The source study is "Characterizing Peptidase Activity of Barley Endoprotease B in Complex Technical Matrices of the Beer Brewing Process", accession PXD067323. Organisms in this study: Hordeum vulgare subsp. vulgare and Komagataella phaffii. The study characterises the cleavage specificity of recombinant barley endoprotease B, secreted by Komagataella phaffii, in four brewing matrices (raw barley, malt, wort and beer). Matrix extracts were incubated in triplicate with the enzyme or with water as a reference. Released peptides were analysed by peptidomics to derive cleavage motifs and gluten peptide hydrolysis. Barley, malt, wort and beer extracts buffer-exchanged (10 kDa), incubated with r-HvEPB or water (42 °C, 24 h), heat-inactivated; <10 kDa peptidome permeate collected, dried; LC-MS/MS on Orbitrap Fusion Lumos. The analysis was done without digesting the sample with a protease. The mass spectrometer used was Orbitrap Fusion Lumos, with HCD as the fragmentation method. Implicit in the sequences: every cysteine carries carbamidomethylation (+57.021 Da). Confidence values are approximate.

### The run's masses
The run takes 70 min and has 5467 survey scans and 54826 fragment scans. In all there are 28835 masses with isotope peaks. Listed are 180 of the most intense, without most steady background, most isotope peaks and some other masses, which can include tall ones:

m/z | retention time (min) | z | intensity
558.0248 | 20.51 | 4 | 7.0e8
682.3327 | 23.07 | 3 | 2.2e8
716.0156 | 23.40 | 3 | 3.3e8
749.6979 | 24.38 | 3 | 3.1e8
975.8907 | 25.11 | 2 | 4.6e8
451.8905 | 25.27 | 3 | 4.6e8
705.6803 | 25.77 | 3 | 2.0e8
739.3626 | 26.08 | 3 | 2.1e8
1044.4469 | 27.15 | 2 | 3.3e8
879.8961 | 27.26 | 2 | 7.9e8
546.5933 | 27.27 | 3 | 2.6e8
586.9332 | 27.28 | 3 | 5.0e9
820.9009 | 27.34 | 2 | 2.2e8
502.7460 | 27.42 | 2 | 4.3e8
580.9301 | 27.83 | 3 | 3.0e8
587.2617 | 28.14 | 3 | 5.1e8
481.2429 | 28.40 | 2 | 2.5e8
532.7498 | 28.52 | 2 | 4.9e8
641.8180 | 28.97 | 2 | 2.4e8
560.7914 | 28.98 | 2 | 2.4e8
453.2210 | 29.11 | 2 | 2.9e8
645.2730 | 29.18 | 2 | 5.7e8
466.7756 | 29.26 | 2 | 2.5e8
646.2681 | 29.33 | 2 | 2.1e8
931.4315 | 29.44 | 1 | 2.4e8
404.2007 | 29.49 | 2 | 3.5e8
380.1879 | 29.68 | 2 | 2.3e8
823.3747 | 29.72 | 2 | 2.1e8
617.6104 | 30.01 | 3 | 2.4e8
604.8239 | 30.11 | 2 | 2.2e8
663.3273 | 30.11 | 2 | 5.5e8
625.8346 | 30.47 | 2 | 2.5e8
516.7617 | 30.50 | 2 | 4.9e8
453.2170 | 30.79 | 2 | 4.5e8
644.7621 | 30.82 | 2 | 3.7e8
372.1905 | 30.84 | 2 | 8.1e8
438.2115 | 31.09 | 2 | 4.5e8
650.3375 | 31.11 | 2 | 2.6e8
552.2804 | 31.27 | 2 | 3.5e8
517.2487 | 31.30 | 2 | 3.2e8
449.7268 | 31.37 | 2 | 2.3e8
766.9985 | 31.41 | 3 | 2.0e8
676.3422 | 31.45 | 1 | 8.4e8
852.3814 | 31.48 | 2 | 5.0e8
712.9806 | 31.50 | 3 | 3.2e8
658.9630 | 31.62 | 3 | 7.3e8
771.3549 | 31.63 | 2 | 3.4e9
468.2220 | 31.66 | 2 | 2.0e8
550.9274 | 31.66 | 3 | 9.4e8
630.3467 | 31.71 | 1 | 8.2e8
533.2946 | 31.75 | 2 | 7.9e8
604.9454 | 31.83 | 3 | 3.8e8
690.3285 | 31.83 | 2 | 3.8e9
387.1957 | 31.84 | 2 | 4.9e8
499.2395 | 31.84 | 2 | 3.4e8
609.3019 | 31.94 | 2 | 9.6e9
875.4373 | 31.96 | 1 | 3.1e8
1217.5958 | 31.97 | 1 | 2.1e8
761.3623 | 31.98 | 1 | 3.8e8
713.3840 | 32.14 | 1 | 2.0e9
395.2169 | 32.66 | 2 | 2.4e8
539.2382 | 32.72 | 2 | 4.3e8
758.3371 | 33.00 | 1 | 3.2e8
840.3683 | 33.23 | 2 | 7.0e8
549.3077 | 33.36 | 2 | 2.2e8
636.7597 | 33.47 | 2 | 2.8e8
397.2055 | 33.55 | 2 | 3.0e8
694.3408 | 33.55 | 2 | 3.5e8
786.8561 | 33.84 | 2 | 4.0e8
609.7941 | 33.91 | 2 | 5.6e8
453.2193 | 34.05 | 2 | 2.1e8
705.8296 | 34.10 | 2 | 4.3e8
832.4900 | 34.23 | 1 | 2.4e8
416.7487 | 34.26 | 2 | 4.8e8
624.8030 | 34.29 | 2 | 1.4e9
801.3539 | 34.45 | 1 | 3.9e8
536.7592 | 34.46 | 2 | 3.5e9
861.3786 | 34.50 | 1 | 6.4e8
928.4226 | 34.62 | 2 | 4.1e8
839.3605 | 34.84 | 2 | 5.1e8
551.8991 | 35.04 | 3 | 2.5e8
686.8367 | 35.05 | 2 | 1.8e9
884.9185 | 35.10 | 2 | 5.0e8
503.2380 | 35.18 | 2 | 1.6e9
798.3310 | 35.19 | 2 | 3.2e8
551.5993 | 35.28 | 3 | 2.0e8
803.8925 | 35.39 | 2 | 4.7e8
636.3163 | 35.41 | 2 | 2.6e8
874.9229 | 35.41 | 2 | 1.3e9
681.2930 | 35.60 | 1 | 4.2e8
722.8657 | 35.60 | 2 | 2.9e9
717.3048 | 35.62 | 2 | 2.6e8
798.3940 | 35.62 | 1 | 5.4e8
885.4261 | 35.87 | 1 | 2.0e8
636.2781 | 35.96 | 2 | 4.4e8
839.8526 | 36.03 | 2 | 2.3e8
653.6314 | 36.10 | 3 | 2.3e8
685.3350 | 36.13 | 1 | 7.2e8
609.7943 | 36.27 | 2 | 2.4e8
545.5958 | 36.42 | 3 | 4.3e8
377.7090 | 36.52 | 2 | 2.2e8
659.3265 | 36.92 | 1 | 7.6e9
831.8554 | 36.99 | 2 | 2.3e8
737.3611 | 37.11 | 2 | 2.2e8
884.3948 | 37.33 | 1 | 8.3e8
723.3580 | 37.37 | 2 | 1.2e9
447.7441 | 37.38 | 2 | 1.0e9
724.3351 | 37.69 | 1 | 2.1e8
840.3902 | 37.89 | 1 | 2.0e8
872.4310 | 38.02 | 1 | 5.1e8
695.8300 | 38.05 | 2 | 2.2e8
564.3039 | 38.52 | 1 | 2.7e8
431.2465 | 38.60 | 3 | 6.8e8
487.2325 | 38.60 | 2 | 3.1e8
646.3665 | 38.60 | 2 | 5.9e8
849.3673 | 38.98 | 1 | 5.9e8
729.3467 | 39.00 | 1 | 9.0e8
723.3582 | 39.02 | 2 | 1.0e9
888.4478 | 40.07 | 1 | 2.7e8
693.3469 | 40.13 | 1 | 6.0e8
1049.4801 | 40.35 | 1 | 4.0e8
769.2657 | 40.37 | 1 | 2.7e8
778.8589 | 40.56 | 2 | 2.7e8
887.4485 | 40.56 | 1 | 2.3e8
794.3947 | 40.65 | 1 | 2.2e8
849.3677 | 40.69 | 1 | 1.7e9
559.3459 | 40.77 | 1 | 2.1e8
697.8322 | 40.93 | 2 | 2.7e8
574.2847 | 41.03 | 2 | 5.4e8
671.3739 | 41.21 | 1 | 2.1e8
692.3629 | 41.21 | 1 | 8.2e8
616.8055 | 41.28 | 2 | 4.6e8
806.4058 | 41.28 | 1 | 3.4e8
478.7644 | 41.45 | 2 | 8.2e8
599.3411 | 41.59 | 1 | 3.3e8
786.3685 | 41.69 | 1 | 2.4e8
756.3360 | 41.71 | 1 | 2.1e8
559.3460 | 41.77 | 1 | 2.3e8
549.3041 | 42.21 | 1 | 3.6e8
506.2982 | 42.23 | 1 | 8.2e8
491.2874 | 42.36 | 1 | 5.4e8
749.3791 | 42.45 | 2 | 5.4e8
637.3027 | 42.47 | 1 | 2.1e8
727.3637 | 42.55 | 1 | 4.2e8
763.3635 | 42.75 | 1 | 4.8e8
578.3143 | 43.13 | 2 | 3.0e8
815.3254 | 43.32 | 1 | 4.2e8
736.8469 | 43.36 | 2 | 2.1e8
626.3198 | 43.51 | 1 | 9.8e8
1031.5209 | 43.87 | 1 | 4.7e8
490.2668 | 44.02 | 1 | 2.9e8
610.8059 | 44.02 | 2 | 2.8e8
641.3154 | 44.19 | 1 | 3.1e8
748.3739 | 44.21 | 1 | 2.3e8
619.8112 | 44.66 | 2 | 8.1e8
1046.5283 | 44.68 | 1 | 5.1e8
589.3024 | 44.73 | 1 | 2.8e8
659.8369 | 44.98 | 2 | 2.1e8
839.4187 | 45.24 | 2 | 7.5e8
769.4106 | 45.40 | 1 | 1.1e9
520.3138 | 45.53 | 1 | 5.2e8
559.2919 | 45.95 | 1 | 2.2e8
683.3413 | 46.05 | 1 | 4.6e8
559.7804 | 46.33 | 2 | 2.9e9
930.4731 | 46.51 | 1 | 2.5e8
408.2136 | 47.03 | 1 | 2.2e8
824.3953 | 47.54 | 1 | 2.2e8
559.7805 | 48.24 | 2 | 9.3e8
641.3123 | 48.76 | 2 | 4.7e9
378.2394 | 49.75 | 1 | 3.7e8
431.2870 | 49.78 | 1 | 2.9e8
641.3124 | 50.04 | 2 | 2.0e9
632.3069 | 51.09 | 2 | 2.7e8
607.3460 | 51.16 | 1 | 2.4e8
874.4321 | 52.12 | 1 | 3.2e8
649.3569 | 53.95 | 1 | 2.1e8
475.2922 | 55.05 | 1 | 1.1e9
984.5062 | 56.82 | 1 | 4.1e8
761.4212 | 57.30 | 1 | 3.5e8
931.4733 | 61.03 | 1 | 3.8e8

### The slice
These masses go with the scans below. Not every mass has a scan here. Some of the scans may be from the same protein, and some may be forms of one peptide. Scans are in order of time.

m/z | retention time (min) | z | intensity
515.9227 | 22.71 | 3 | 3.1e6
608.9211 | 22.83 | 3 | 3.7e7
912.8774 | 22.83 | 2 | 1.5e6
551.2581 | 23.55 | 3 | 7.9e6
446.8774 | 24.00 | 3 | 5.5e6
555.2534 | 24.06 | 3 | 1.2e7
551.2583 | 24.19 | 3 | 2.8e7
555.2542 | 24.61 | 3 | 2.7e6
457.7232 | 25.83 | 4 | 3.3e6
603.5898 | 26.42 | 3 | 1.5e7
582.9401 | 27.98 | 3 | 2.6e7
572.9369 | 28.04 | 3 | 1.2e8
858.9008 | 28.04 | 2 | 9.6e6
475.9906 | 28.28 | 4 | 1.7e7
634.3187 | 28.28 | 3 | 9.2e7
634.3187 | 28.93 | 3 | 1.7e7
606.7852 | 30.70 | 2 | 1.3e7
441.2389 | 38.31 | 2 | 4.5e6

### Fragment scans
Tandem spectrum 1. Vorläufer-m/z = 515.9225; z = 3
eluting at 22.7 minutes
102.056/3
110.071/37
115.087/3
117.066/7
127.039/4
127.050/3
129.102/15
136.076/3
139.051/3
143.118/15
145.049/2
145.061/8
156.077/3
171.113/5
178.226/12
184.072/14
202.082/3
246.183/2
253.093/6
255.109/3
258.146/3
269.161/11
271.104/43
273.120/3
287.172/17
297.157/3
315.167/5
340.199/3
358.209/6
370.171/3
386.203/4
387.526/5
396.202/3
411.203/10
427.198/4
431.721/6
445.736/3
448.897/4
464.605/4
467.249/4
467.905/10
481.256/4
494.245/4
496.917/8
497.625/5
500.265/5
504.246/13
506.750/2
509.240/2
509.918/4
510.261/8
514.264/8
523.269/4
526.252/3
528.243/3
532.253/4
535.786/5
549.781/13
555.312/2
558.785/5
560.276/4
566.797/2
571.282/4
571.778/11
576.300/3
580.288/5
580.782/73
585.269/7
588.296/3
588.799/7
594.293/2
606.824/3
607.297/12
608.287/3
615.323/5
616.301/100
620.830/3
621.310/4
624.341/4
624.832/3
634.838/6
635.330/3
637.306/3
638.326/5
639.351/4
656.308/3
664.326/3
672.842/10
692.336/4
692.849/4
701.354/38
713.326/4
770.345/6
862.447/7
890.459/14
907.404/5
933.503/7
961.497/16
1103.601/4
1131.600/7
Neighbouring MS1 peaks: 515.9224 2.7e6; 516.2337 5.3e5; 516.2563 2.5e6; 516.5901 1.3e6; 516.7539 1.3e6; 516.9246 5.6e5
Candidates, best first:
- GSGIAPRHGGAGTGVHD, probability 99%
From: Dehydrin (LOC123447685, A0A8I6XWW8, Hordeum vulgare)
Fragment ions: 110.071 [immonium H]; 117.066 [a(2)]; 127.050 [b(2)-H2O]; 143.118 [int. GI-CO]; 145.061 [b(2)]; 171.113 [int. GI]; 184.072 [b(3)-H2O]; 202.082 [b(3)]; 253.093 [y(2)-H2O]; 258.146 [int. SGI]; 271.104 [y(2)]; 287.172 [a(4)]; 297.157 [b(4)-H2O]; 315.167 [b(4)]; 358.209 [a(5)]; 370.171 [y(3)]; 386.203 [b(5)]; 427.198 [y(4)]; 445.736 [b(10)^2]; 448.897 [y(14)^3]; 467.905 [y(15)^3]; 481.256 [b(11)^2]; 496.917 [y(16)^3]; 509.918 [p-H2O^3]; 528.243 [y(5)]; 532.253 [y(11)^2]; 571.778 [y(12)-H2O^2]; 576.300 [int. PRHGGA]; 580.288 [b(14)-NH3^2]; 580.782 [y(12)^2]; 585.269 [y(6)]; 588.799 [b(14)^2]; 607.297 [y(13)-H2O^2]; 616.301 [y(13)^2]; 638.326 [b(15)^2]; 639.351 [b(7)]; 656.308 [y(7)]; 664.326 [y(14)-NH3^2]; 672.842 [y(14)^2]; 692.849 [y(15)-NH3^2]; 701.354 [y(15)^2]; 713.326 [y(8)]; 770.345 [y(9)]; 890.459 [b(10)]; 907.404 [y(10)]; 933.503 [a(11)]; 961.497 [b(11)]

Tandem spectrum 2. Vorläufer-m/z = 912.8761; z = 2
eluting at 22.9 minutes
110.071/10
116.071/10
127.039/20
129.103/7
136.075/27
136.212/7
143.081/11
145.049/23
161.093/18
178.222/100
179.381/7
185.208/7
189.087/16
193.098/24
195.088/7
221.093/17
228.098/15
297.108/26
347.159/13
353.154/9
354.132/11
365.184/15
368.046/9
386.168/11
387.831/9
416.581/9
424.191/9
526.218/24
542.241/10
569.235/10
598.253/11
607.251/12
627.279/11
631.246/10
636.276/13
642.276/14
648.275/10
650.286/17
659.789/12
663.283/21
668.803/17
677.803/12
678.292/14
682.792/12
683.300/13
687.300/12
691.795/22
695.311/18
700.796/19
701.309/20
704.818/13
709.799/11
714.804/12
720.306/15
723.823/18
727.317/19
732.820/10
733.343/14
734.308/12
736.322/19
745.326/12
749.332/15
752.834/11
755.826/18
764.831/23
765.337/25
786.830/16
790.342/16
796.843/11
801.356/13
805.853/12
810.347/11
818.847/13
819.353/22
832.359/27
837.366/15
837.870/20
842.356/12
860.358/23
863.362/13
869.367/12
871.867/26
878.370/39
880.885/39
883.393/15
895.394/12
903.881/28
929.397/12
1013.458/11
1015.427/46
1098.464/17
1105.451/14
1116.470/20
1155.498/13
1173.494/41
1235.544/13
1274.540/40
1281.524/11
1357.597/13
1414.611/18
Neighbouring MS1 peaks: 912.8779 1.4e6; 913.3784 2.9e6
Candidates, best first:
- STGTGM[Oxidation]TGTHGTGHTAGYD, probability 99%
From: Dehydrin (LOC123447685, A0A8I6XWW8, Hordeum vulgare)
Fragment ions: 110.071 [immonium H]; 136.075 [immonium Y]; 161.093 [a(2)]; 189.087 [b(2)]; 228.098 [b(3)-H2O]; 297.108 [y(2)]; 347.159 [b(4)]; 354.132 [y(3)]; 386.168 [b(5)-H2O]; 526.218 [y(5)]; 650.286 [b(14)^2]; 663.283 [y(6)]; 691.795 [b(15)-H2O^2]; 700.796 [b(15)^2]; 720.306 [y(7)]; 727.317 [b(16)-H2O^2]; 736.322 [b(16)^2]; 755.826 [b(17)-H2O^2]; 764.831 [b(17)^2]; 765.337 [b(17)^2 iso1]; 790.342 [y(16)^2]; 810.347 [b(9)]; 818.847 [y(17)^2]; 819.353 [y(17)^2 iso1]; 837.366 [b(18)-H2O^2]; 837.870 [b(18)-H2O^2 iso1]; 860.358 [y(9)-H2O]; 869.367 [y(18)^2]; 878.370 [y(9)]; 880.885 [p-CH4SO^2]; 883.393 [b(10)-CH4SO]; 903.881 [p-H2O^2]; 929.397 [b(10)-H2O]; 1015.427 [y(10)]; 1098.464 [y(11)-H2O]; 1105.451 [b(12)]; 1116.470 [y(11)]; 1155.498 [y(12)-H2O]; 1173.494 [y(12)]; 1235.544 [b(14)-CH4SO]; 1274.540 [y(13)]; 1281.524 [b(14)-H2O]; 1414.611 [y(15)-CH4SO]

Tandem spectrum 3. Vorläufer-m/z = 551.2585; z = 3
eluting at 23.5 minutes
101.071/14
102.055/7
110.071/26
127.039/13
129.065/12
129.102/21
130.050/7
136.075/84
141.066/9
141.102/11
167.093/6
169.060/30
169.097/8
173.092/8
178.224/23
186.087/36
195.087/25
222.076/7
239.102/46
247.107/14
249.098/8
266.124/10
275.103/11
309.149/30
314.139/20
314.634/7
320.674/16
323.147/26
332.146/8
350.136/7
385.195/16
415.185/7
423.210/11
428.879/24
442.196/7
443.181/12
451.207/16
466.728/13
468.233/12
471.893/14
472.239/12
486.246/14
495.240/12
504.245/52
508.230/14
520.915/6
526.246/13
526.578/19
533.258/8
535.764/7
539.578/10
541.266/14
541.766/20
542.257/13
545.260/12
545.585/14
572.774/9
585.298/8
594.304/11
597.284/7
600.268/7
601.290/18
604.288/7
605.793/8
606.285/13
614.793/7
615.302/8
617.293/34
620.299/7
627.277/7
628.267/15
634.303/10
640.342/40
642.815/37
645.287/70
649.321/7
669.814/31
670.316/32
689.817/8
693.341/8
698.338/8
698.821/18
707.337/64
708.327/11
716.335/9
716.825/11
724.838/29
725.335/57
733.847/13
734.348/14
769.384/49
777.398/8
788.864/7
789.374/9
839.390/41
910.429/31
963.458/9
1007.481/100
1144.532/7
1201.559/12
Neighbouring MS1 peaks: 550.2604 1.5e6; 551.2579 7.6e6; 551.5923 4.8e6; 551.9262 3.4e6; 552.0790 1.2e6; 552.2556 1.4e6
Candidates, best first:
- GQQHGHPATRVDEYG, probability 99%
From: Dehydrin (LOC123447685, A0A8I6XWW8, Hordeum vulgare)
Fragment ions: 101.071 [immonium Q]; 102.055 [immonium E]; 110.071 [immonium H]; 136.075 [immonium Y]; 141.102 [int. PA-CO]; 167.093 [int. HG-CO]; 169.060 [b(2)-NH3]; 169.097 [int. PA]; 173.092 [int. AT]; 186.087 [b(2)]; 195.087 [int. HG]; 239.102 [y(2)]; 266.124 [int. QH]; 314.139 [b(6)-H2O^2]; 314.634 [b(6)-NH3^2]; 323.147 [b(6)^2]; 332.146 [int. HGH]; 350.136 [y(3)-H2O]; 423.210 [a(4)]; 451.207 [b(4)]; 495.240 [y(9)-H2O^2]; 504.245 [y(9)^2]; 508.230 [b(5)]; 535.764 [b(10)^2]; 545.260 [p-H2O^3]; 545.585 [p-NH3^3]; 572.774 [y(10)^2]; 585.298 [b(11)^2]; 601.290 [y(11)^2]; 617.293 [a(6)]; 627.277 [b(6)-H2O]; 628.267 [b(6)-NH3]; 634.303 [b(12)-NH3^2]; 640.342 [int. PATRVD]; 642.815 [b(12)^2]; 645.287 [b(6)]; 669.814 [y(12)^2]; 670.316 [y(12)^2 iso1]; 698.338 [b(13)-H2O^2]; 698.821 [b(13)-NH3^2]; 707.337 [b(13)^2]; 724.838 [y(13)-H2O^2]; 725.335 [y(13)-NH3^2]; 733.847 [y(13)^2]; 734.348 [y(13)^2 iso1]; 788.864 [b(14)^2]; 839.390 [y(7)]; 910.429 [y(8)]; 1007.481 [y(9)]; 1144.532 [y(10)]; 1201.559 [y(11)]

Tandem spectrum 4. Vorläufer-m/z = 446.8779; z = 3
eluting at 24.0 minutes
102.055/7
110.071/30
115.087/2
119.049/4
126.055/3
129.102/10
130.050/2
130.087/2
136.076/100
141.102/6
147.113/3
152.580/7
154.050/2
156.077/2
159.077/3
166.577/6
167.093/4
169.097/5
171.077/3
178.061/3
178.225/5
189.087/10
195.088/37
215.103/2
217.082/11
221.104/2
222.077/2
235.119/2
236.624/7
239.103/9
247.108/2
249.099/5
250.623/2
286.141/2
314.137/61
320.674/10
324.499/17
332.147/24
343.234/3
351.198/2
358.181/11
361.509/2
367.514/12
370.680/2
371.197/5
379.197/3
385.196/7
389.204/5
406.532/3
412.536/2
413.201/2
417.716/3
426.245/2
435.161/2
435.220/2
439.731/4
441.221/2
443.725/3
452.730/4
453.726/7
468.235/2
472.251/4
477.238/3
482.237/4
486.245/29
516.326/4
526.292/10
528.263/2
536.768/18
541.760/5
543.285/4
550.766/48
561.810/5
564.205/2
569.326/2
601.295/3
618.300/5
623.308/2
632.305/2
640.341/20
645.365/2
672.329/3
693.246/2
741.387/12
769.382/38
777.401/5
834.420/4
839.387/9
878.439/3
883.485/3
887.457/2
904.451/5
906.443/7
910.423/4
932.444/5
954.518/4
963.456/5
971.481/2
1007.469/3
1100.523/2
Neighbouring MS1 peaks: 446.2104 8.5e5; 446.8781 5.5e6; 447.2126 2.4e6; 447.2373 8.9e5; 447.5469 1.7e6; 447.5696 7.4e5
Compared with scan 3, this peptide measures about 313.14 Da lighter. Recurring here: scan 3's y(2), y(7) and y(8). Shifted by that mass, divided by the ion's charge: that scan's b(5) to 195.088 (b(2) here), b(6) to 332.147 (b(3) here), b(6)^2 to 166.577 (b(3)^2 here), b(10)^2 to 379.197 (b(7)^2 here), b(12)^2 to 486.245 (b(9)^2 here).
Candidates, best first:
- HGHPATRVDEYG, probability 99%
From: Dehydrin (LOC123447685, A0A8I6XWW8, Hordeum vulgare)
Fragment ions: 102.055 [immonium E]; 110.071 [immonium H]; 136.076 [immonium Y]; 141.102 [int. PA-CO]; 166.577 [b(3)^2]; 167.093 [a(2)]; 169.097 [int. PA]; 195.088 [b(2)]; 215.103 [b(4)^2]; 235.119 [int. HP]; 239.103 [y(2)]; 250.623 [b(5)^2]; 314.137 [b(3)-H2O]; 332.147 [b(3)]; 370.680 [b(7)-NH3^2]; 379.197 [b(7)^2]; 426.245 [int. PATR]; 472.251 [int. TRVD]; 477.238 [b(9)-H2O^2]; 486.245 [b(9)^2]; 541.760 [b(10)-H2O^2]; 550.766 [b(10)^2]; 640.341 [int. PATRVD]; 839.387 [y(7)]; 910.423 [y(8)]; 971.481 [b(9)]; 1100.523 [b(10)]

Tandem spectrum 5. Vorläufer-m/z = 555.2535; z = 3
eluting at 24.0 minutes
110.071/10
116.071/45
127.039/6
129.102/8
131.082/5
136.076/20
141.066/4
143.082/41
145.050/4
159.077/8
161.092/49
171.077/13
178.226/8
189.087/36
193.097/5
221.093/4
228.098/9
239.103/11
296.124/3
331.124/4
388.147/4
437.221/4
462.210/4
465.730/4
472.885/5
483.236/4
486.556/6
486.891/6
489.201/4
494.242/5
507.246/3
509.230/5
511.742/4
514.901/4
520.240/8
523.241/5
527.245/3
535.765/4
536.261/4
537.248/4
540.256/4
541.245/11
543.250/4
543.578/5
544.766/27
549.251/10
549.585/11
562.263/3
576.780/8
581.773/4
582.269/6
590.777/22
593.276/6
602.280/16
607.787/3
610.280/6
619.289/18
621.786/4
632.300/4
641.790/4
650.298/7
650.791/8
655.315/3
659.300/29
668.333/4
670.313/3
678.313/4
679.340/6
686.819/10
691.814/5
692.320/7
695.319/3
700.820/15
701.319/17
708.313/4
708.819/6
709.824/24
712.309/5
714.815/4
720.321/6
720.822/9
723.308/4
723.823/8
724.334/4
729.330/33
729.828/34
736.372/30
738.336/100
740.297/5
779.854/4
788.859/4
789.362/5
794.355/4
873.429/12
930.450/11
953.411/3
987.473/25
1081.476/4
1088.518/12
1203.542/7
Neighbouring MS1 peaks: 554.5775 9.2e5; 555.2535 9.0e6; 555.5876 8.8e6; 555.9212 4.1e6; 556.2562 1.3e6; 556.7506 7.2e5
Candidates, best first:
- STGTNDTGGHGRQVGYG, probability 99%
From: Dehydrin (LOC123447685, A0A8I6XWW8, Hordeum vulgare)
Fragment ions: 110.071 [immonium H]; 131.082 [int. TG-CO]; 136.076 [immonium Y]; 141.066 [int. TG-H2O]; 159.077 [int. TG]; 161.092 [a(2)]; 171.077 [b(2)-H2O]; 189.087 [b(2)]; 221.093 [y(2)-H2O]; 228.098 [b(3)-H2O]; 239.103 [y(2)]; 296.124 [y(3)]; 331.124 [int. TND]; 388.147 [int. GTND]; 437.221 [y(8)^2]; 465.730 [y(9)^2]; 494.242 [y(10)^2]; 535.765 [y(11)-H2O^2]; 536.261 [y(11)-H2O^2 iso1]; 544.766 [y(11)^2]; 549.251 [p-H2O^3]; 549.585 [p-NH3^3]; 593.276 [y(12)-H2O^2]; 602.280 [y(12)^2]; 650.298 [y(13)-H2O^2]; 650.791 [y(13)-NH3^2]; 659.300 [y(13)^2]; 700.820 [y(14)-H2O^2]; 701.319 [y(14)-NH3^2]; 709.824 [y(14)^2]; 729.330 [y(15)-H2O^2]; 729.828 [y(15)-NH3^2]; 736.372 [y(7)]; 738.336 [y(15)^2]; 779.854 [y(16)-H2O^2]; 788.859 [y(16)^2]; 789.362 [y(16)^2 iso1]; 873.429 [y(8)]; 930.450 [y(9)]; 987.473 [y(10)]; 1088.518 [y(11)]; 1203.542 [y(12)]

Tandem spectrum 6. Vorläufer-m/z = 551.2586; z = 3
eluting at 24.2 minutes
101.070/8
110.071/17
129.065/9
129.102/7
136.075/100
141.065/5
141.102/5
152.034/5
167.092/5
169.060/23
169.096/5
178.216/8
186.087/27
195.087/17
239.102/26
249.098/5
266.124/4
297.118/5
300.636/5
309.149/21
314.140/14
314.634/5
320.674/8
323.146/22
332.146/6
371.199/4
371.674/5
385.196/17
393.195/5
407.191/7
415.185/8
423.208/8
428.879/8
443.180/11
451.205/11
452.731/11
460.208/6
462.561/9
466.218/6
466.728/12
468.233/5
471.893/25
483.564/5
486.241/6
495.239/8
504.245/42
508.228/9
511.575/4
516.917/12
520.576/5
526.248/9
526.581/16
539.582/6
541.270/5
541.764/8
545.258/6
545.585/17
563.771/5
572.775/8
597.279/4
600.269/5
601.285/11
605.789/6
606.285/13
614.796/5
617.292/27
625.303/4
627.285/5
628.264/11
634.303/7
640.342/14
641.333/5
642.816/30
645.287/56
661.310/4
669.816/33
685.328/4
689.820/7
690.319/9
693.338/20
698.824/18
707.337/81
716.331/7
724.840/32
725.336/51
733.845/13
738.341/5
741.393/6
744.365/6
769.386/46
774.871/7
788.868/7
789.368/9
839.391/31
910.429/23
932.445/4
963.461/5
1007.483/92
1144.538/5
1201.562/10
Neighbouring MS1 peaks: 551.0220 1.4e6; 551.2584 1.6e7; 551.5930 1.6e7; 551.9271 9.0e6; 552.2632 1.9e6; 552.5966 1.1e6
Same precursor as scan 3. The peaks in common include scan 3's y(9), y(9)^2, y(10), y(10)^2, y(11), y(11)^2, y(12)^2 and y(13)^2.
Candidates, best first:
- GQQHGHPATRVDEYG, probability 99%
From: Dehydrin (LOC123447685, A0A8I6XWW8, Hordeum vulgare)
Fragment ions: 101.070 [immonium Q]; 110.071 [immonium H]; 136.075 [immonium Y]; 141.102 [int. PA-CO]; 167.092 [int. HG-CO]; 169.060 [b(2)-NH3]; 169.096 [int. PA]; 186.087 [b(2)]; 195.087 [int. HG]; 239.102 [y(2)]; 266.124 [int. QH]; 297.118 [b(3)-NH3]; 314.634 [b(6)-NH3^2]; 323.146 [b(6)^2]; 332.146 [int. HGH]; 371.674 [b(7)^2]; 407.191 [b(8)^2]; 423.208 [a(4)]; 451.205 [b(4)]; 460.208 [int. QHGH]; 495.239 [y(9)-H2O^2]; 504.245 [y(9)^2]; 508.228 [b(5)]; 545.258 [p-H2O^3]; 545.585 [p-NH3^3]; 563.771 [y(10)-H2O^2]; 572.775 [y(10)^2]; 601.285 [y(11)^2]; 617.292 [a(6)]; 628.264 [b(6)-NH3]; 634.303 [b(12)-NH3^2]; 640.342 [int. PATRVD]; 642.816 [b(12)^2]; 645.287 [b(6)]; 669.816 [y(12)^2]; 698.824 [b(13)-NH3^2]; 707.337 [b(13)^2]; 724.840 [y(13)-H2O^2]; 725.336 [y(13)-NH3^2]; 733.845 [y(13)^2]; 738.341 [y(6)]; 788.868 [b(14)^2]; 789.368 [b(14)^2 iso1]; 839.391 [y(7)]; 910.429 [y(8)]; 1007.483 [y(9)]; 1144.538 [y(10)]; 1201.562 [y(11)]

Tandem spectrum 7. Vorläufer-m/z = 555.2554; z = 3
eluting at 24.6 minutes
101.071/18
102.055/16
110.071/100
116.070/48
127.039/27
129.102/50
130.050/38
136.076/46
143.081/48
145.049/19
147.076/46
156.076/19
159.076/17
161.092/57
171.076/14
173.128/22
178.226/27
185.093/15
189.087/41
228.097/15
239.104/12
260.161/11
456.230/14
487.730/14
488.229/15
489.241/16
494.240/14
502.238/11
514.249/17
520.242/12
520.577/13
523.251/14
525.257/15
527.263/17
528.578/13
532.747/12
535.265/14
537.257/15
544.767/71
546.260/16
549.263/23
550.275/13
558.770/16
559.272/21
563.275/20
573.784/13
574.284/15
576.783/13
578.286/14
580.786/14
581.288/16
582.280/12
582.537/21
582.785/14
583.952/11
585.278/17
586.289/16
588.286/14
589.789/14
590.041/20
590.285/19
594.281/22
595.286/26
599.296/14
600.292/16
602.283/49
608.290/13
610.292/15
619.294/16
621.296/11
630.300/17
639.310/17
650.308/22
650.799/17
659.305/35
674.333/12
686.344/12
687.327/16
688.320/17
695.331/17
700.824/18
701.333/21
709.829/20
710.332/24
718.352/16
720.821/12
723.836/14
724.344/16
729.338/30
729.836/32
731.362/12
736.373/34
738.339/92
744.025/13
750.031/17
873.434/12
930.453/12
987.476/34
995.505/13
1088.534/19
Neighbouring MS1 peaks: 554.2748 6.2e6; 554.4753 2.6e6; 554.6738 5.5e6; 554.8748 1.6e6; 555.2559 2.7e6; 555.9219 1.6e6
Same precursor as scan 5. Recurring here: scan 5's y(10), y(10)^2, y(11), y(11)^2, y(12)^2, y(13)^2, y(14)^2 and y(15)^2.
Candidates, best first:
- STGTNDTGGHGRQVGYG, probability 99%
From: Dehydrin (LOC123447685, A0A8I6XWW8, Hordeum vulgare)
Fragment ions: 101.071 [immonium Q]; 110.071 [immonium H]; 136.076 [immonium Y]; 161.092 [a(2)]; 171.076 [b(2)-H2O]; 189.087 [b(2)]; 228.097 [b(3)-H2O]; 239.104 [y(2)]; 494.240 [y(10)^2]; 523.251 [y(5)]; 544.767 [y(11)^2]; 602.283 [y(12)^2]; 650.799 [y(13)-NH3^2]; 659.305 [y(13)^2]; 700.824 [y(14)-H2O^2]; 709.829 [y(14)^2]; 710.332 [y(14)^2 iso1]; 729.338 [y(15)-H2O^2]; 729.836 [y(15)-H2O^2 iso1]; 736.373 [y(7)]; 738.339 [y(15)^2]; 873.434 [y(8)]; 930.453 [y(9)]; 987.476 [y(10)]; 1088.534 [y(11)]

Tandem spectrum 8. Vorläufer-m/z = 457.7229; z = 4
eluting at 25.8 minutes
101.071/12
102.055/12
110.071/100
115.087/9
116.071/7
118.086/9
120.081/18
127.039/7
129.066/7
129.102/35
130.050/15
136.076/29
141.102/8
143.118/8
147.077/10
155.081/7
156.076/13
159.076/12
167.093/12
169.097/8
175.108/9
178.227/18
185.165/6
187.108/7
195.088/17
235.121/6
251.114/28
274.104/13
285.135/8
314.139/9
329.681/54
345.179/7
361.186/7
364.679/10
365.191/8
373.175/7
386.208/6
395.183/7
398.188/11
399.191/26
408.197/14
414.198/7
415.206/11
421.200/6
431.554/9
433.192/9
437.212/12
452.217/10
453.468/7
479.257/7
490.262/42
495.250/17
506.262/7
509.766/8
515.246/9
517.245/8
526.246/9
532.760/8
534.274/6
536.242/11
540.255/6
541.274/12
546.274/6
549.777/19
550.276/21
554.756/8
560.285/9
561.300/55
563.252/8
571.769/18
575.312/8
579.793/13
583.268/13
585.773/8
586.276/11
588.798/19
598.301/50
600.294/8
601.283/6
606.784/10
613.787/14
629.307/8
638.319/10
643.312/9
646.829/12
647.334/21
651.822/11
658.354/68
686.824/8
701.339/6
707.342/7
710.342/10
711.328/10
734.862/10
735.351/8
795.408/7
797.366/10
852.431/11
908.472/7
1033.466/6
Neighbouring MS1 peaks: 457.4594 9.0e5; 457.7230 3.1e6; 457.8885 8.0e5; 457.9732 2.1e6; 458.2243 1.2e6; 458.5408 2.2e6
Candidates, best first:
- [Acetyl]-AHFQGQQHGHPATRVD, probability 99%
From: Dehydrin (LOC123447685, A0A8I6XWW8, Hordeum vulgare)
Fragment ions: 101.071 [immonium Q]; 110.071 [immonium H]; 120.081 [immonium F]; 251.114 [b(2)]; 329.681 [y(6)^2]; 398.188 [b(3)]; 453.468 [p-NH3^4]; 490.262 [y(4)]; 495.250 [y(9)^2]; 526.246 [b(4)]; 550.276 [y(10)-H2O^2]; 561.300 [y(5)]; 583.268 [b(5)]; 585.773 [b(10)^2]; 586.276 [b(10)^2 iso1]; 643.312 [y(12)-NH3^2]; 651.822 [y(12)^2]; 658.354 [y(6)]; 707.342 [y(13)-NH3^2]; 711.328 [b(6)]; 795.408 [y(7)]; 852.431 [y(8)]; 1033.466 [b(9)]

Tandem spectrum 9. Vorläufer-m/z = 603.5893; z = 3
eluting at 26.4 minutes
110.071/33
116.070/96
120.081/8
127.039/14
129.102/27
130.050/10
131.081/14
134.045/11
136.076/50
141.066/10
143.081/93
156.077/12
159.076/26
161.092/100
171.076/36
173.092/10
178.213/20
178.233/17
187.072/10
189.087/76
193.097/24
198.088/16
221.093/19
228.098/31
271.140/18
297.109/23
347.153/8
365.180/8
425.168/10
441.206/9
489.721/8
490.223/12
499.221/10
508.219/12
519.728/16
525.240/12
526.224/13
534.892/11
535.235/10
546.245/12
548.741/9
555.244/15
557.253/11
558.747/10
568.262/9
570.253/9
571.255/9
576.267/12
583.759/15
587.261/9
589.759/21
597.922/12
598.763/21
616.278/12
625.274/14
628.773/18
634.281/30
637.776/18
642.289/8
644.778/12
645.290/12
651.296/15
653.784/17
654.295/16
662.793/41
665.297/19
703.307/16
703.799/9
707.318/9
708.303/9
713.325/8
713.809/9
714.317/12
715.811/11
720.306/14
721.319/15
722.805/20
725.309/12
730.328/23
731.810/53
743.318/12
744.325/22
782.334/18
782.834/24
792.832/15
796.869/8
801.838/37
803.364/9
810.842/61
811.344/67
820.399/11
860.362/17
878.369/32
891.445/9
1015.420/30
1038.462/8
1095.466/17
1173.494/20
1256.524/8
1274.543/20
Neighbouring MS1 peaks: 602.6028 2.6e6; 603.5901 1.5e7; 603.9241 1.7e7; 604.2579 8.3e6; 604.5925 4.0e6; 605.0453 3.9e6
Relative to scan 2, this peptide measures about 15.99 Da lighter. The peaks in common include scan 2's b(4), y(2), y(5), y(7), y(9), y(10), y(12) and y(13). Shifted by that mass, divided by the ion's charge: that scan's y(16)^2 to 782.334, y(17)^2 to 810.842.
Candidates, best first:
- STGTGMTGTHGTGHTAGYD, probability 99%
From: Dehydrin (LOC123447685, A0A8I6XWW8, Hordeum vulgare)
Fragment ions: 110.071 [immonium H]; 131.081 [int. TG-CO]; 134.045 [y(1)]; 136.076 [immonium Y]; 141.066 [int. TG-H2O]; 159.076 [int. TG]; 161.092 [a(2)]; 171.076 [b(2)-H2O]; 173.092 [int. TA]; 189.087 [b(2)]; 193.097 [int. GY-CO]; 221.093 [int. GY]; 228.098 [b(3)-H2O]; 297.109 [y(2)]; 347.153 [b(4)]; 425.168 [y(4)]; 508.219 [y(10)^2]; 526.224 [y(5)]; 558.747 [y(11)^2]; 587.261 [y(12)^2]; 597.922 [p-NH3^3]; 628.773 [y(13)-H2O^2]; 637.776 [y(13)^2]; 703.307 [y(14)^2]; 720.306 [y(7)]; 722.805 [y(15)-H2O^2]; 731.810 [y(15)^2]; 782.334 [y(16)^2]; 782.834 [y(16)^2 iso1]; 801.838 [y(17)-H2O^2]; 810.842 [y(17)^2]; 811.344 [y(17)^2 iso1]; 860.362 [y(9)-H2O]; 878.369 [y(9)]; 1015.420 [y(10)]; 1173.494 [y(12)]; 1256.524 [y(13)-H2O]; 1274.543 [y(13)]

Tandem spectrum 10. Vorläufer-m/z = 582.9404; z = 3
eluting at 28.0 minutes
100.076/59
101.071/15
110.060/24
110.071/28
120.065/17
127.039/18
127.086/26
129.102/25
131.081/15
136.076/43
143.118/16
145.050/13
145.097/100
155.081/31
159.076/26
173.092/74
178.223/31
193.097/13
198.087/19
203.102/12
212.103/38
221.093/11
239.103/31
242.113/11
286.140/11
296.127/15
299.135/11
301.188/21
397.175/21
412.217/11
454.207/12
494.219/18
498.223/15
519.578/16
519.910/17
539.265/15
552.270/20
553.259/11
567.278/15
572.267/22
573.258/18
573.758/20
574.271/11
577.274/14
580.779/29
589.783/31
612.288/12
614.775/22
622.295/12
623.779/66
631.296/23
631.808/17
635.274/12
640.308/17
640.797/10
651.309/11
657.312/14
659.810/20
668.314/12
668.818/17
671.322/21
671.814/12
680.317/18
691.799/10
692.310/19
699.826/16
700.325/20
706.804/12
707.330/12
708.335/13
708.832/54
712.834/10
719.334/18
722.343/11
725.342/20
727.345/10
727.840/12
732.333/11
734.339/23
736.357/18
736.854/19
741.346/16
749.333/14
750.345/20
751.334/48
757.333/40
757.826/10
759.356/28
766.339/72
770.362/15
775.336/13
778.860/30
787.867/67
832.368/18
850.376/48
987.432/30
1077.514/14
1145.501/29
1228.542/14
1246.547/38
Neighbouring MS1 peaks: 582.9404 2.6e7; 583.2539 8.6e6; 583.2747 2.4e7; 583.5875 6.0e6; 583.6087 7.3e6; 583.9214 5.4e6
Candidates, best first:
- ATGTGITGTHGTGHTTGYG, probability 99%
From: a variant or close relative of Dehydrin (LOC123447685, A0A8I6XWW8, Hordeum vulgare)
Fragment ions: 110.071 [immonium H]; 131.081 [int. TG-CO]; 136.076 [immonium Y]; 145.097 [a(2)]; 155.081 [b(2)-H2O]; 159.076 [int. TG]; 173.092 [b(2)]; 203.102 [int. TT]; 212.103 [b(3)-H2O]; 221.093 [y(2)-H2O]; 239.103 [y(2)]; 296.127 [y(3)]; 397.175 [y(4)]; 494.219 [y(10)^2]; 498.223 [y(5)]; 573.258 [y(12)^2]; 573.758 [y(12)^2 iso1]; 577.274 [p-NH3^3]; 614.775 [y(13)-H2O^2]; 623.779 [y(13)^2]; 635.274 [y(6)]; 671.322 [y(14)-H2O^2]; 680.317 [y(14)^2]; 692.310 [y(7)]; 699.826 [y(15)-H2O^2]; 700.325 [y(15)-H2O^2 iso1]; 708.832 [y(15)^2]; 750.345 [y(16)-H2O^2]; 759.356 [y(16)^2]; 775.336 [y(8)-H2O]; 778.860 [y(17)-H2O^2]; 787.867 [y(17)^2]; 832.368 [y(9)-H2O]; 850.376 [y(9)]; 987.432 [y(10)]; 1145.501 [y(12)]; 1228.542 [y(13)-H2O]; 1246.547 [y(13)]

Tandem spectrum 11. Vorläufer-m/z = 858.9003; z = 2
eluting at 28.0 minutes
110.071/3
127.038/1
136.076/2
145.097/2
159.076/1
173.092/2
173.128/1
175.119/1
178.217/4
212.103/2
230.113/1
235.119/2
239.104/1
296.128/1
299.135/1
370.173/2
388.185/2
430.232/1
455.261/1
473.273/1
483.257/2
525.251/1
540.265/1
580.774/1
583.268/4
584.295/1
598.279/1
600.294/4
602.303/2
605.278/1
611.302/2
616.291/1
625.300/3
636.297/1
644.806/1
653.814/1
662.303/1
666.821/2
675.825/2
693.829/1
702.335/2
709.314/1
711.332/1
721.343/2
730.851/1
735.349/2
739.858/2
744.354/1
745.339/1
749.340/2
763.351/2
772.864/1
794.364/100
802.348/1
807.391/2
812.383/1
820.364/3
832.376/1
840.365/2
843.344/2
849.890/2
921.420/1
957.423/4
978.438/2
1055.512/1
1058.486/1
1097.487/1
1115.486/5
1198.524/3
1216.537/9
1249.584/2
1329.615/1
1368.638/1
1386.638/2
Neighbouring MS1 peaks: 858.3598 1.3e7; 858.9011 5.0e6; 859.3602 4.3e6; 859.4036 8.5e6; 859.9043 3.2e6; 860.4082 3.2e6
Candidates, best first:
- ATGTGITGTHGTGHTAGYG, probability 99%
From: Dehydrin (LOC123447685, A0A8I6XWW8, Hordeum vulgare)
Fragment ions: 110.071 [immonium H]; 136.076 [immonium Y]; 145.097 [a(2)]; 173.092 [b(2)]; 212.103 [b(3)-H2O]; 230.113 [b(3)]; 239.104 [y(2)]; 296.128 [y(3)]; 370.173 [b(5)-H2O]; 388.185 [b(5)]; 483.257 [b(6)-H2O]; 584.295 [b(7)-H2O]; 602.303 [b(7)]; 605.278 [y(6)]; 616.291 [b(14)-H2O^2]; 625.300 [b(14)^2]; 666.821 [b(15)-H2O^2]; 675.825 [b(15)^2]; 693.829 [y(15)^2]; 702.335 [b(16)-H2O^2]; 711.332 [b(16)^2]; 730.851 [b(17)-H2O^2]; 735.349 [y(16)-H2O^2]; 739.858 [b(17)^2]; 744.354 [y(16)^2]; 745.339 [y(8)-H2O]; 763.351 [y(8)]; 772.864 [y(17)^2]; 802.348 [y(9)-H2O]; 812.383 [b(18)-H2O^2]; 820.364 [y(9)]; 849.890 [p-H2O^2]; 957.423 [y(10)]; 1055.512 [b(12)]; 1058.486 [y(11)]; 1097.487 [y(12)-H2O]; 1115.486 [y(12)]; 1198.524 [y(13)-H2O]; 1216.537 [y(13)]; 1249.584 [b(14)]; 1329.615 [y(14)]; 1368.638 [y(15)-H2O]; 1386.638 [y(15)]

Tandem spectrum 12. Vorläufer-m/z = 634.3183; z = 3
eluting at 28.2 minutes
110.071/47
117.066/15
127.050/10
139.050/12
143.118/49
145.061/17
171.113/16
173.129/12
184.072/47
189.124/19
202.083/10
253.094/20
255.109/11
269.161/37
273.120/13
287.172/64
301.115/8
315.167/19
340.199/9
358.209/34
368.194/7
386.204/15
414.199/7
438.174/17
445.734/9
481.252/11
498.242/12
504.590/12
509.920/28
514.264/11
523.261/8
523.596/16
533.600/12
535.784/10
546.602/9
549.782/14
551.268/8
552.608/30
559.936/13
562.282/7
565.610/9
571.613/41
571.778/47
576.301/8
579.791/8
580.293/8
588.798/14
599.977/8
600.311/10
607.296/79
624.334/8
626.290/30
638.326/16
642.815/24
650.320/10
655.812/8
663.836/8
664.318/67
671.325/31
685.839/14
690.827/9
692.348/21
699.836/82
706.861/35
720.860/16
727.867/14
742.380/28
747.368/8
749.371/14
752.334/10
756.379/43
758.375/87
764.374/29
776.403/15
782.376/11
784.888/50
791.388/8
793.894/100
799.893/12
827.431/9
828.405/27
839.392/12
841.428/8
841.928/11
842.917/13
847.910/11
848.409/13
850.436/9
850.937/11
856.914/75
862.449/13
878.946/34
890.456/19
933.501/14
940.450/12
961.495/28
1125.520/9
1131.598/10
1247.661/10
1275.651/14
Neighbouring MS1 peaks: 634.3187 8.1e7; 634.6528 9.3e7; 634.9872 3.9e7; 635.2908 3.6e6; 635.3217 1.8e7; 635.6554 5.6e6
Relative to scan 1, the neutral mass is about 355.19 Da heavier. Shared peaks include that scan's b(4), b(5), b(10), b(10)^2, b(11), b(11)^2, b(14)^2 and b(15)^2. Shifted by that mass, divided by the ion's charge: scan 1's y(2) to 626.290 (y(7) here), y(4) to 782.376 (y(9) here), y(6) to 940.450 (y(11) here), y(9) to 1125.520 (y(14) here), y(12)^2 to 758.375 (y(17)^2 here).
Candidates, best first:
- GSGIAPRHGGAGTGVHDAGGLG, probability 99%
From: Dehydrin (LOC123447685, A0A8I6XWW8, Hordeum vulgare)
Fragment ions: 110.071 [immonium H]; 117.066 [a(2)]; 127.050 [b(2)-H2O]; 145.061 [b(2)]; 171.113 [y(2)-H2O]; 184.072 [b(3)-H2O]; 189.124 [y(2)]; 202.083 [b(3)]; 253.094 [int. HD]; 287.172 [a(4)]; 301.115 [int. DAGG]; 315.167 [b(4)]; 358.209 [a(5)]; 368.194 [b(5)-H2O]; 386.204 [b(5)]; 445.734 [b(10)^2]; 481.252 [b(11)^2]; 576.301 [int. PRHGGA]; 579.791 [b(14)-H2O^2]; 580.293 [b(14)-H2O^2 iso1]; 588.798 [b(14)^2]; 626.290 [y(7)]; 638.326 [b(15)^2]; 706.861 [b(16)^2]; 749.371 [y(17)-H2O^2]; 758.375 [y(17)^2]; 764.374 [b(17)^2]; 782.376 [y(9)]; 784.888 [y(18)-H2O^2]; 791.388 [b(18)-NH3^2]; 793.894 [y(18)^2]; 799.893 [b(18)^2]; 828.405 [b(19)^2]; 841.428 [y(19)-H2O^2]; 841.928 [y(19)-NH3^2]; 847.910 [b(20)-H2O^2]; 848.409 [b(20)-NH3^2]; 850.436 [y(19)^2]; 850.937 [y(19)^2 iso1]; 856.914 [b(20)^2]; 878.946 [y(20)^2]; 890.456 [b(10)]; 933.501 [a(11)]; 940.450 [y(11)]; 961.495 [b(11)]; 1125.520 [y(14)]; 1247.661 [a(15)]; 1275.651 [b(15)]

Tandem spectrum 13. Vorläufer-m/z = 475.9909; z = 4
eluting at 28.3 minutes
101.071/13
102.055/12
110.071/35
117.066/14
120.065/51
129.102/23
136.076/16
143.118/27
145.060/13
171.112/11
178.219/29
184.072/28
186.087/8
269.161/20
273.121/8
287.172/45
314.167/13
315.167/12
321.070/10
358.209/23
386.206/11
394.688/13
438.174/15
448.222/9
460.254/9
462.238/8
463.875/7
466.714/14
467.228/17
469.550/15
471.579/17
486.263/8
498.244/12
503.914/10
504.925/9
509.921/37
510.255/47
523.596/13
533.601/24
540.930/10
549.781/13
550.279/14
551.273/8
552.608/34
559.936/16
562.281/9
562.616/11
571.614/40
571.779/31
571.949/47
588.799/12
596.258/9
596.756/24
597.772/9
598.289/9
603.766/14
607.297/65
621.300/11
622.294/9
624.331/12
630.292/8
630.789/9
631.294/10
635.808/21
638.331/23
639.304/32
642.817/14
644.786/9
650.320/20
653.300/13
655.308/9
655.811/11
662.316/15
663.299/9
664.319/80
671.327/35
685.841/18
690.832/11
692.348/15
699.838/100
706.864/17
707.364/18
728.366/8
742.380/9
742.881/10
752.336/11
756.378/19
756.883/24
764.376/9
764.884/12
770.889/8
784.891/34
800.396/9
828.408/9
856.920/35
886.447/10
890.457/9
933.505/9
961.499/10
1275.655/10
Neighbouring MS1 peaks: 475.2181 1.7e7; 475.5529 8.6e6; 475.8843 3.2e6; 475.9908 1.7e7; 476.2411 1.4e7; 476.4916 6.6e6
The same neutral mass as scan 12, at another charge and at about the same time. The peaks in common include that scan's b(11), b(14)^2, b(15), b(15)^2, b(16)^2, b(17)^2, b(19)^2 and b(20)^2.
Candidates, best first:
- GSGIAPRHGGAGTGVHDAGGLG, probability 99%
From: Dehydrin (LOC123447685, A0A8I6XWW8, Hordeum vulgare)
Fragment ions: 110.071 [immonium H]; 117.066 [a(2)]; 145.060 [b(2)]; 171.112 [y(2)-H2O]; 184.072 [b(3)-H2O]; 186.087 [int. GGA]; 287.172 [a(4)]; 315.167 [b(4)]; 358.209 [a(5)]; 386.206 [b(5)]; 471.579 [b(16)^3]; 509.921 [b(17)^3]; 510.255 [b(17)^3 iso1]; 533.601 [b(18)^3]; 552.608 [b(19)^3]; 571.614 [b(20)^3]; 571.949 [b(20)^3 iso1]; 588.799 [b(14)^2]; 638.331 [b(15)^2]; 706.864 [b(16)^2]; 707.364 [b(16)^2 iso1]; 764.376 [b(17)^2]; 764.884 [b(17)^2 iso1]; 784.891 [y(18)-H2O^2]; 828.408 [b(19)^2]; 856.920 [b(20)^2]; 890.457 [b(10)]; 933.505 [a(11)]; 961.499 [b(11)]; 1275.655 [b(15)]

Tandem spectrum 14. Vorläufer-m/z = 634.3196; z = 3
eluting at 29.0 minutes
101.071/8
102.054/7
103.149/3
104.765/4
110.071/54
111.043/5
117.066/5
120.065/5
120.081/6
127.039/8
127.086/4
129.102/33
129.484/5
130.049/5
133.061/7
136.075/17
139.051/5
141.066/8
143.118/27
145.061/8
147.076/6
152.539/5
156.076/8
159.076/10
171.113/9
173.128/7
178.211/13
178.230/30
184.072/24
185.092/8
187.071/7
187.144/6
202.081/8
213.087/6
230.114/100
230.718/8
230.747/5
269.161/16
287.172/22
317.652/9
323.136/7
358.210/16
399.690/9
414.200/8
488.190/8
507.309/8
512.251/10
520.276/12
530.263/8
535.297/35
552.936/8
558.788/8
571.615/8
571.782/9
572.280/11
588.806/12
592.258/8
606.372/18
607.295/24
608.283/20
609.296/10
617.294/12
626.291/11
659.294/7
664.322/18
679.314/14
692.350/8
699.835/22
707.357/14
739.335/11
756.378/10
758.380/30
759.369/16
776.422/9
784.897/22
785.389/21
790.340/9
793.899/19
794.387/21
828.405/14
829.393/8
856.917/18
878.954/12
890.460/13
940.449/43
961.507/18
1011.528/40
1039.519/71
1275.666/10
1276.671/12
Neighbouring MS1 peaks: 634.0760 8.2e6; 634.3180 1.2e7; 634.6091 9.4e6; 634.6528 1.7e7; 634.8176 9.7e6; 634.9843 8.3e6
Same neutral mass as scan 13, in a different charge state. The peaks in common include scan 13's b(2), b(10), b(11), b(14)^2, b(15), b(19)^2 and b(20)^2.
Candidates, best first:
- GSGIAPRHGGAGTGVHDAGGLG, probability 99%
From: Dehydrin (LOC123447685, A0A8I6XWW8, Hordeum vulgare)
Fragment ions: 110.071 [immonium H]; 117.066 [a(2)]; 145.061 [b(2)]; 171.113 [y(2)-H2O]; 184.072 [b(3)-H2O]; 202.081 [b(3)]; 230.114 [int. AGT]; 588.806 [b(14)^2]; 608.283 [y(7)-H2O]; 626.291 [y(7)]; 707.357 [y(8)-H2O]; 758.380 [y(17)^2]; 776.422 [b(8)]; 784.897 [y(18)-H2O^2]; 785.389 [y(18)-NH3^2]; 793.899 [y(18)^2]; 828.405 [b(19)^2]; 856.917 [b(20)^2]; 878.954 [y(20)^2]; 890.460 [b(10)]; 940.449 [y(11)]; 961.507 [b(11)]; 1275.666 [b(15)]; 1276.671 [b(15) iso1]

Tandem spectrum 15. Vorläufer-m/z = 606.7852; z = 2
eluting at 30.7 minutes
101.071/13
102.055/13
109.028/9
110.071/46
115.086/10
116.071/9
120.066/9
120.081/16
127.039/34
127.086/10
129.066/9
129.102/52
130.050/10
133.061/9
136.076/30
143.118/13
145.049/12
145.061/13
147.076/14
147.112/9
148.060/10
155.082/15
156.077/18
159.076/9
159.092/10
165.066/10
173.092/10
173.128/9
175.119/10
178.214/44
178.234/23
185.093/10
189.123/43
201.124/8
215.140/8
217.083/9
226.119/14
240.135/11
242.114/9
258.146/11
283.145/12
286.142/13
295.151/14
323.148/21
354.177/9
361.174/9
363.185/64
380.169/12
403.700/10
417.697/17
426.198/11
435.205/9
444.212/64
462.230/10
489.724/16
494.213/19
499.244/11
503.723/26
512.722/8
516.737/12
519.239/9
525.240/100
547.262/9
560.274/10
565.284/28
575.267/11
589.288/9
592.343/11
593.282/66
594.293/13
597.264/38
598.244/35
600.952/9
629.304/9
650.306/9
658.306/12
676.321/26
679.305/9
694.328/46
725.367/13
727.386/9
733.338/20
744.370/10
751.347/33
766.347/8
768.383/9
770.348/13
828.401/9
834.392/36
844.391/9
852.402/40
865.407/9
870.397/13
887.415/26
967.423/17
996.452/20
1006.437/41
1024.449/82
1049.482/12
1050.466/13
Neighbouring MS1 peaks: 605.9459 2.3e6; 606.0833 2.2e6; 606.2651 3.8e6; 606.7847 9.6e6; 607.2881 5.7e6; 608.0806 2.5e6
Candidates, best first:
- AGGHGGGVTGTDGLG, probability 99%
From: Dehydrin (LOC123447685, A0A8I6XWW8, Hordeum vulgare)
Fragment ions: 101.071 [a(2)]; 110.071 [immonium H]; 129.066 [b(2)]; 189.123 [y(2)]; 240.135 [int. GVT-H2O]; 258.146 [int. GVT]; 286.142 [int. DGL]; 295.151 [a(4)]; 323.148 [b(4)]; 361.174 [y(4)]; 380.169 [b(5)]; 417.697 [b(11)-H2O^2]; 444.212 [y(5)-H2O]; 494.213 [b(7)]; 503.723 [b(13)-H2O^2]; 512.722 [b(13)^2]; 519.239 [y(6)]; 565.284 [a(8)]; 575.267 [b(8)-H2O]; 593.282 [b(8)]; 676.321 [b(9)-H2O]; 694.328 [b(9)]; 733.338 [b(10)-H2O]; 751.347 [b(10)]; 834.392 [b(11)-H2O]; 852.402 [b(11)]; 967.423 [b(12)]; 996.452 [a(13)]; 1006.437 [b(13)-H2O]; 1024.449 [b(13)]

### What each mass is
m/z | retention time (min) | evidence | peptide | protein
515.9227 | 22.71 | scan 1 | GSGIAPRHGGAGTGVHD | Dehydrin (A0A8I6XWW8)
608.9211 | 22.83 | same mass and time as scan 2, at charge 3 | STGTGM[Oxidation]TGTHGTGHTAGYD | Dehydrin (A0A8I6XWW8)
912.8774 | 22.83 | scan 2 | STGTGM[Oxidation]TGTHGTGHTAGYD | Dehydrin (A0A8I6XWW8)
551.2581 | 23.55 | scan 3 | GQQHGHPATRVDEYG | Dehydrin (A0A8I6XWW8)
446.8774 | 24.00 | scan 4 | HGHPATRVDEYG | Dehydrin (A0A8I6XWW8)
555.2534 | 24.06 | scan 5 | STGTNDTGGHGRQVGYG | Dehydrin (A0A8I6XWW8)
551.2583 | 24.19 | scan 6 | GQQHGHPATRVDEYG | Dehydrin (A0A8I6XWW8)
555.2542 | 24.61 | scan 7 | STGTNDTGGHGRQVGYG | Dehydrin (A0A8I6XWW8)
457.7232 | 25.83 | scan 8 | [Acetyl]-AHFQGQQHGHPATRVD | Dehydrin (A0A8I6XWW8)
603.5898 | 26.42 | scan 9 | STGTGMTGTHGTGHTAGYD | Dehydrin (A0A8I6XWW8)
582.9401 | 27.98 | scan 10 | ATGTGITGTHGTGHTTGYG | a variant or close relative of Dehydrin (A0A8I6XWW8)
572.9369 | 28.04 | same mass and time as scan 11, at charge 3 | ATGTGITGTHGTGHTAGYG | Dehydrin (A0A8I6XWW8)
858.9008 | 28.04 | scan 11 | ATGTGITGTHGTGHTAGYG | Dehydrin (A0A8I6XWW8)
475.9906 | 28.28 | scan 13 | GSGIAPRHGGAGTGVHDAGGLG | Dehydrin (A0A8I6XWW8)
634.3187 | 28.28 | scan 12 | GSGIAPRHGGAGTGVHDAGGLG | Dehydrin (A0A8I6XWW8)
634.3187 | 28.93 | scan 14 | GSGIAPRHGGAGTGVHDAGGLG | Dehydrin (A0A8I6XWW8)
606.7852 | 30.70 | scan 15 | AGGHGGGVTGTDGLG | Dehydrin (A0A8I6XWW8)
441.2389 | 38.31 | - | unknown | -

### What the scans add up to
- Scans 1, 2, 3, 4, 5, 6, 7, 8, 9, 10, 11, 12, 13, 14 and 15: 10 peptides of Dehydrin (LOC123447685, A0A8I6XWW8, Hordeum vulgare) or of its close relatives.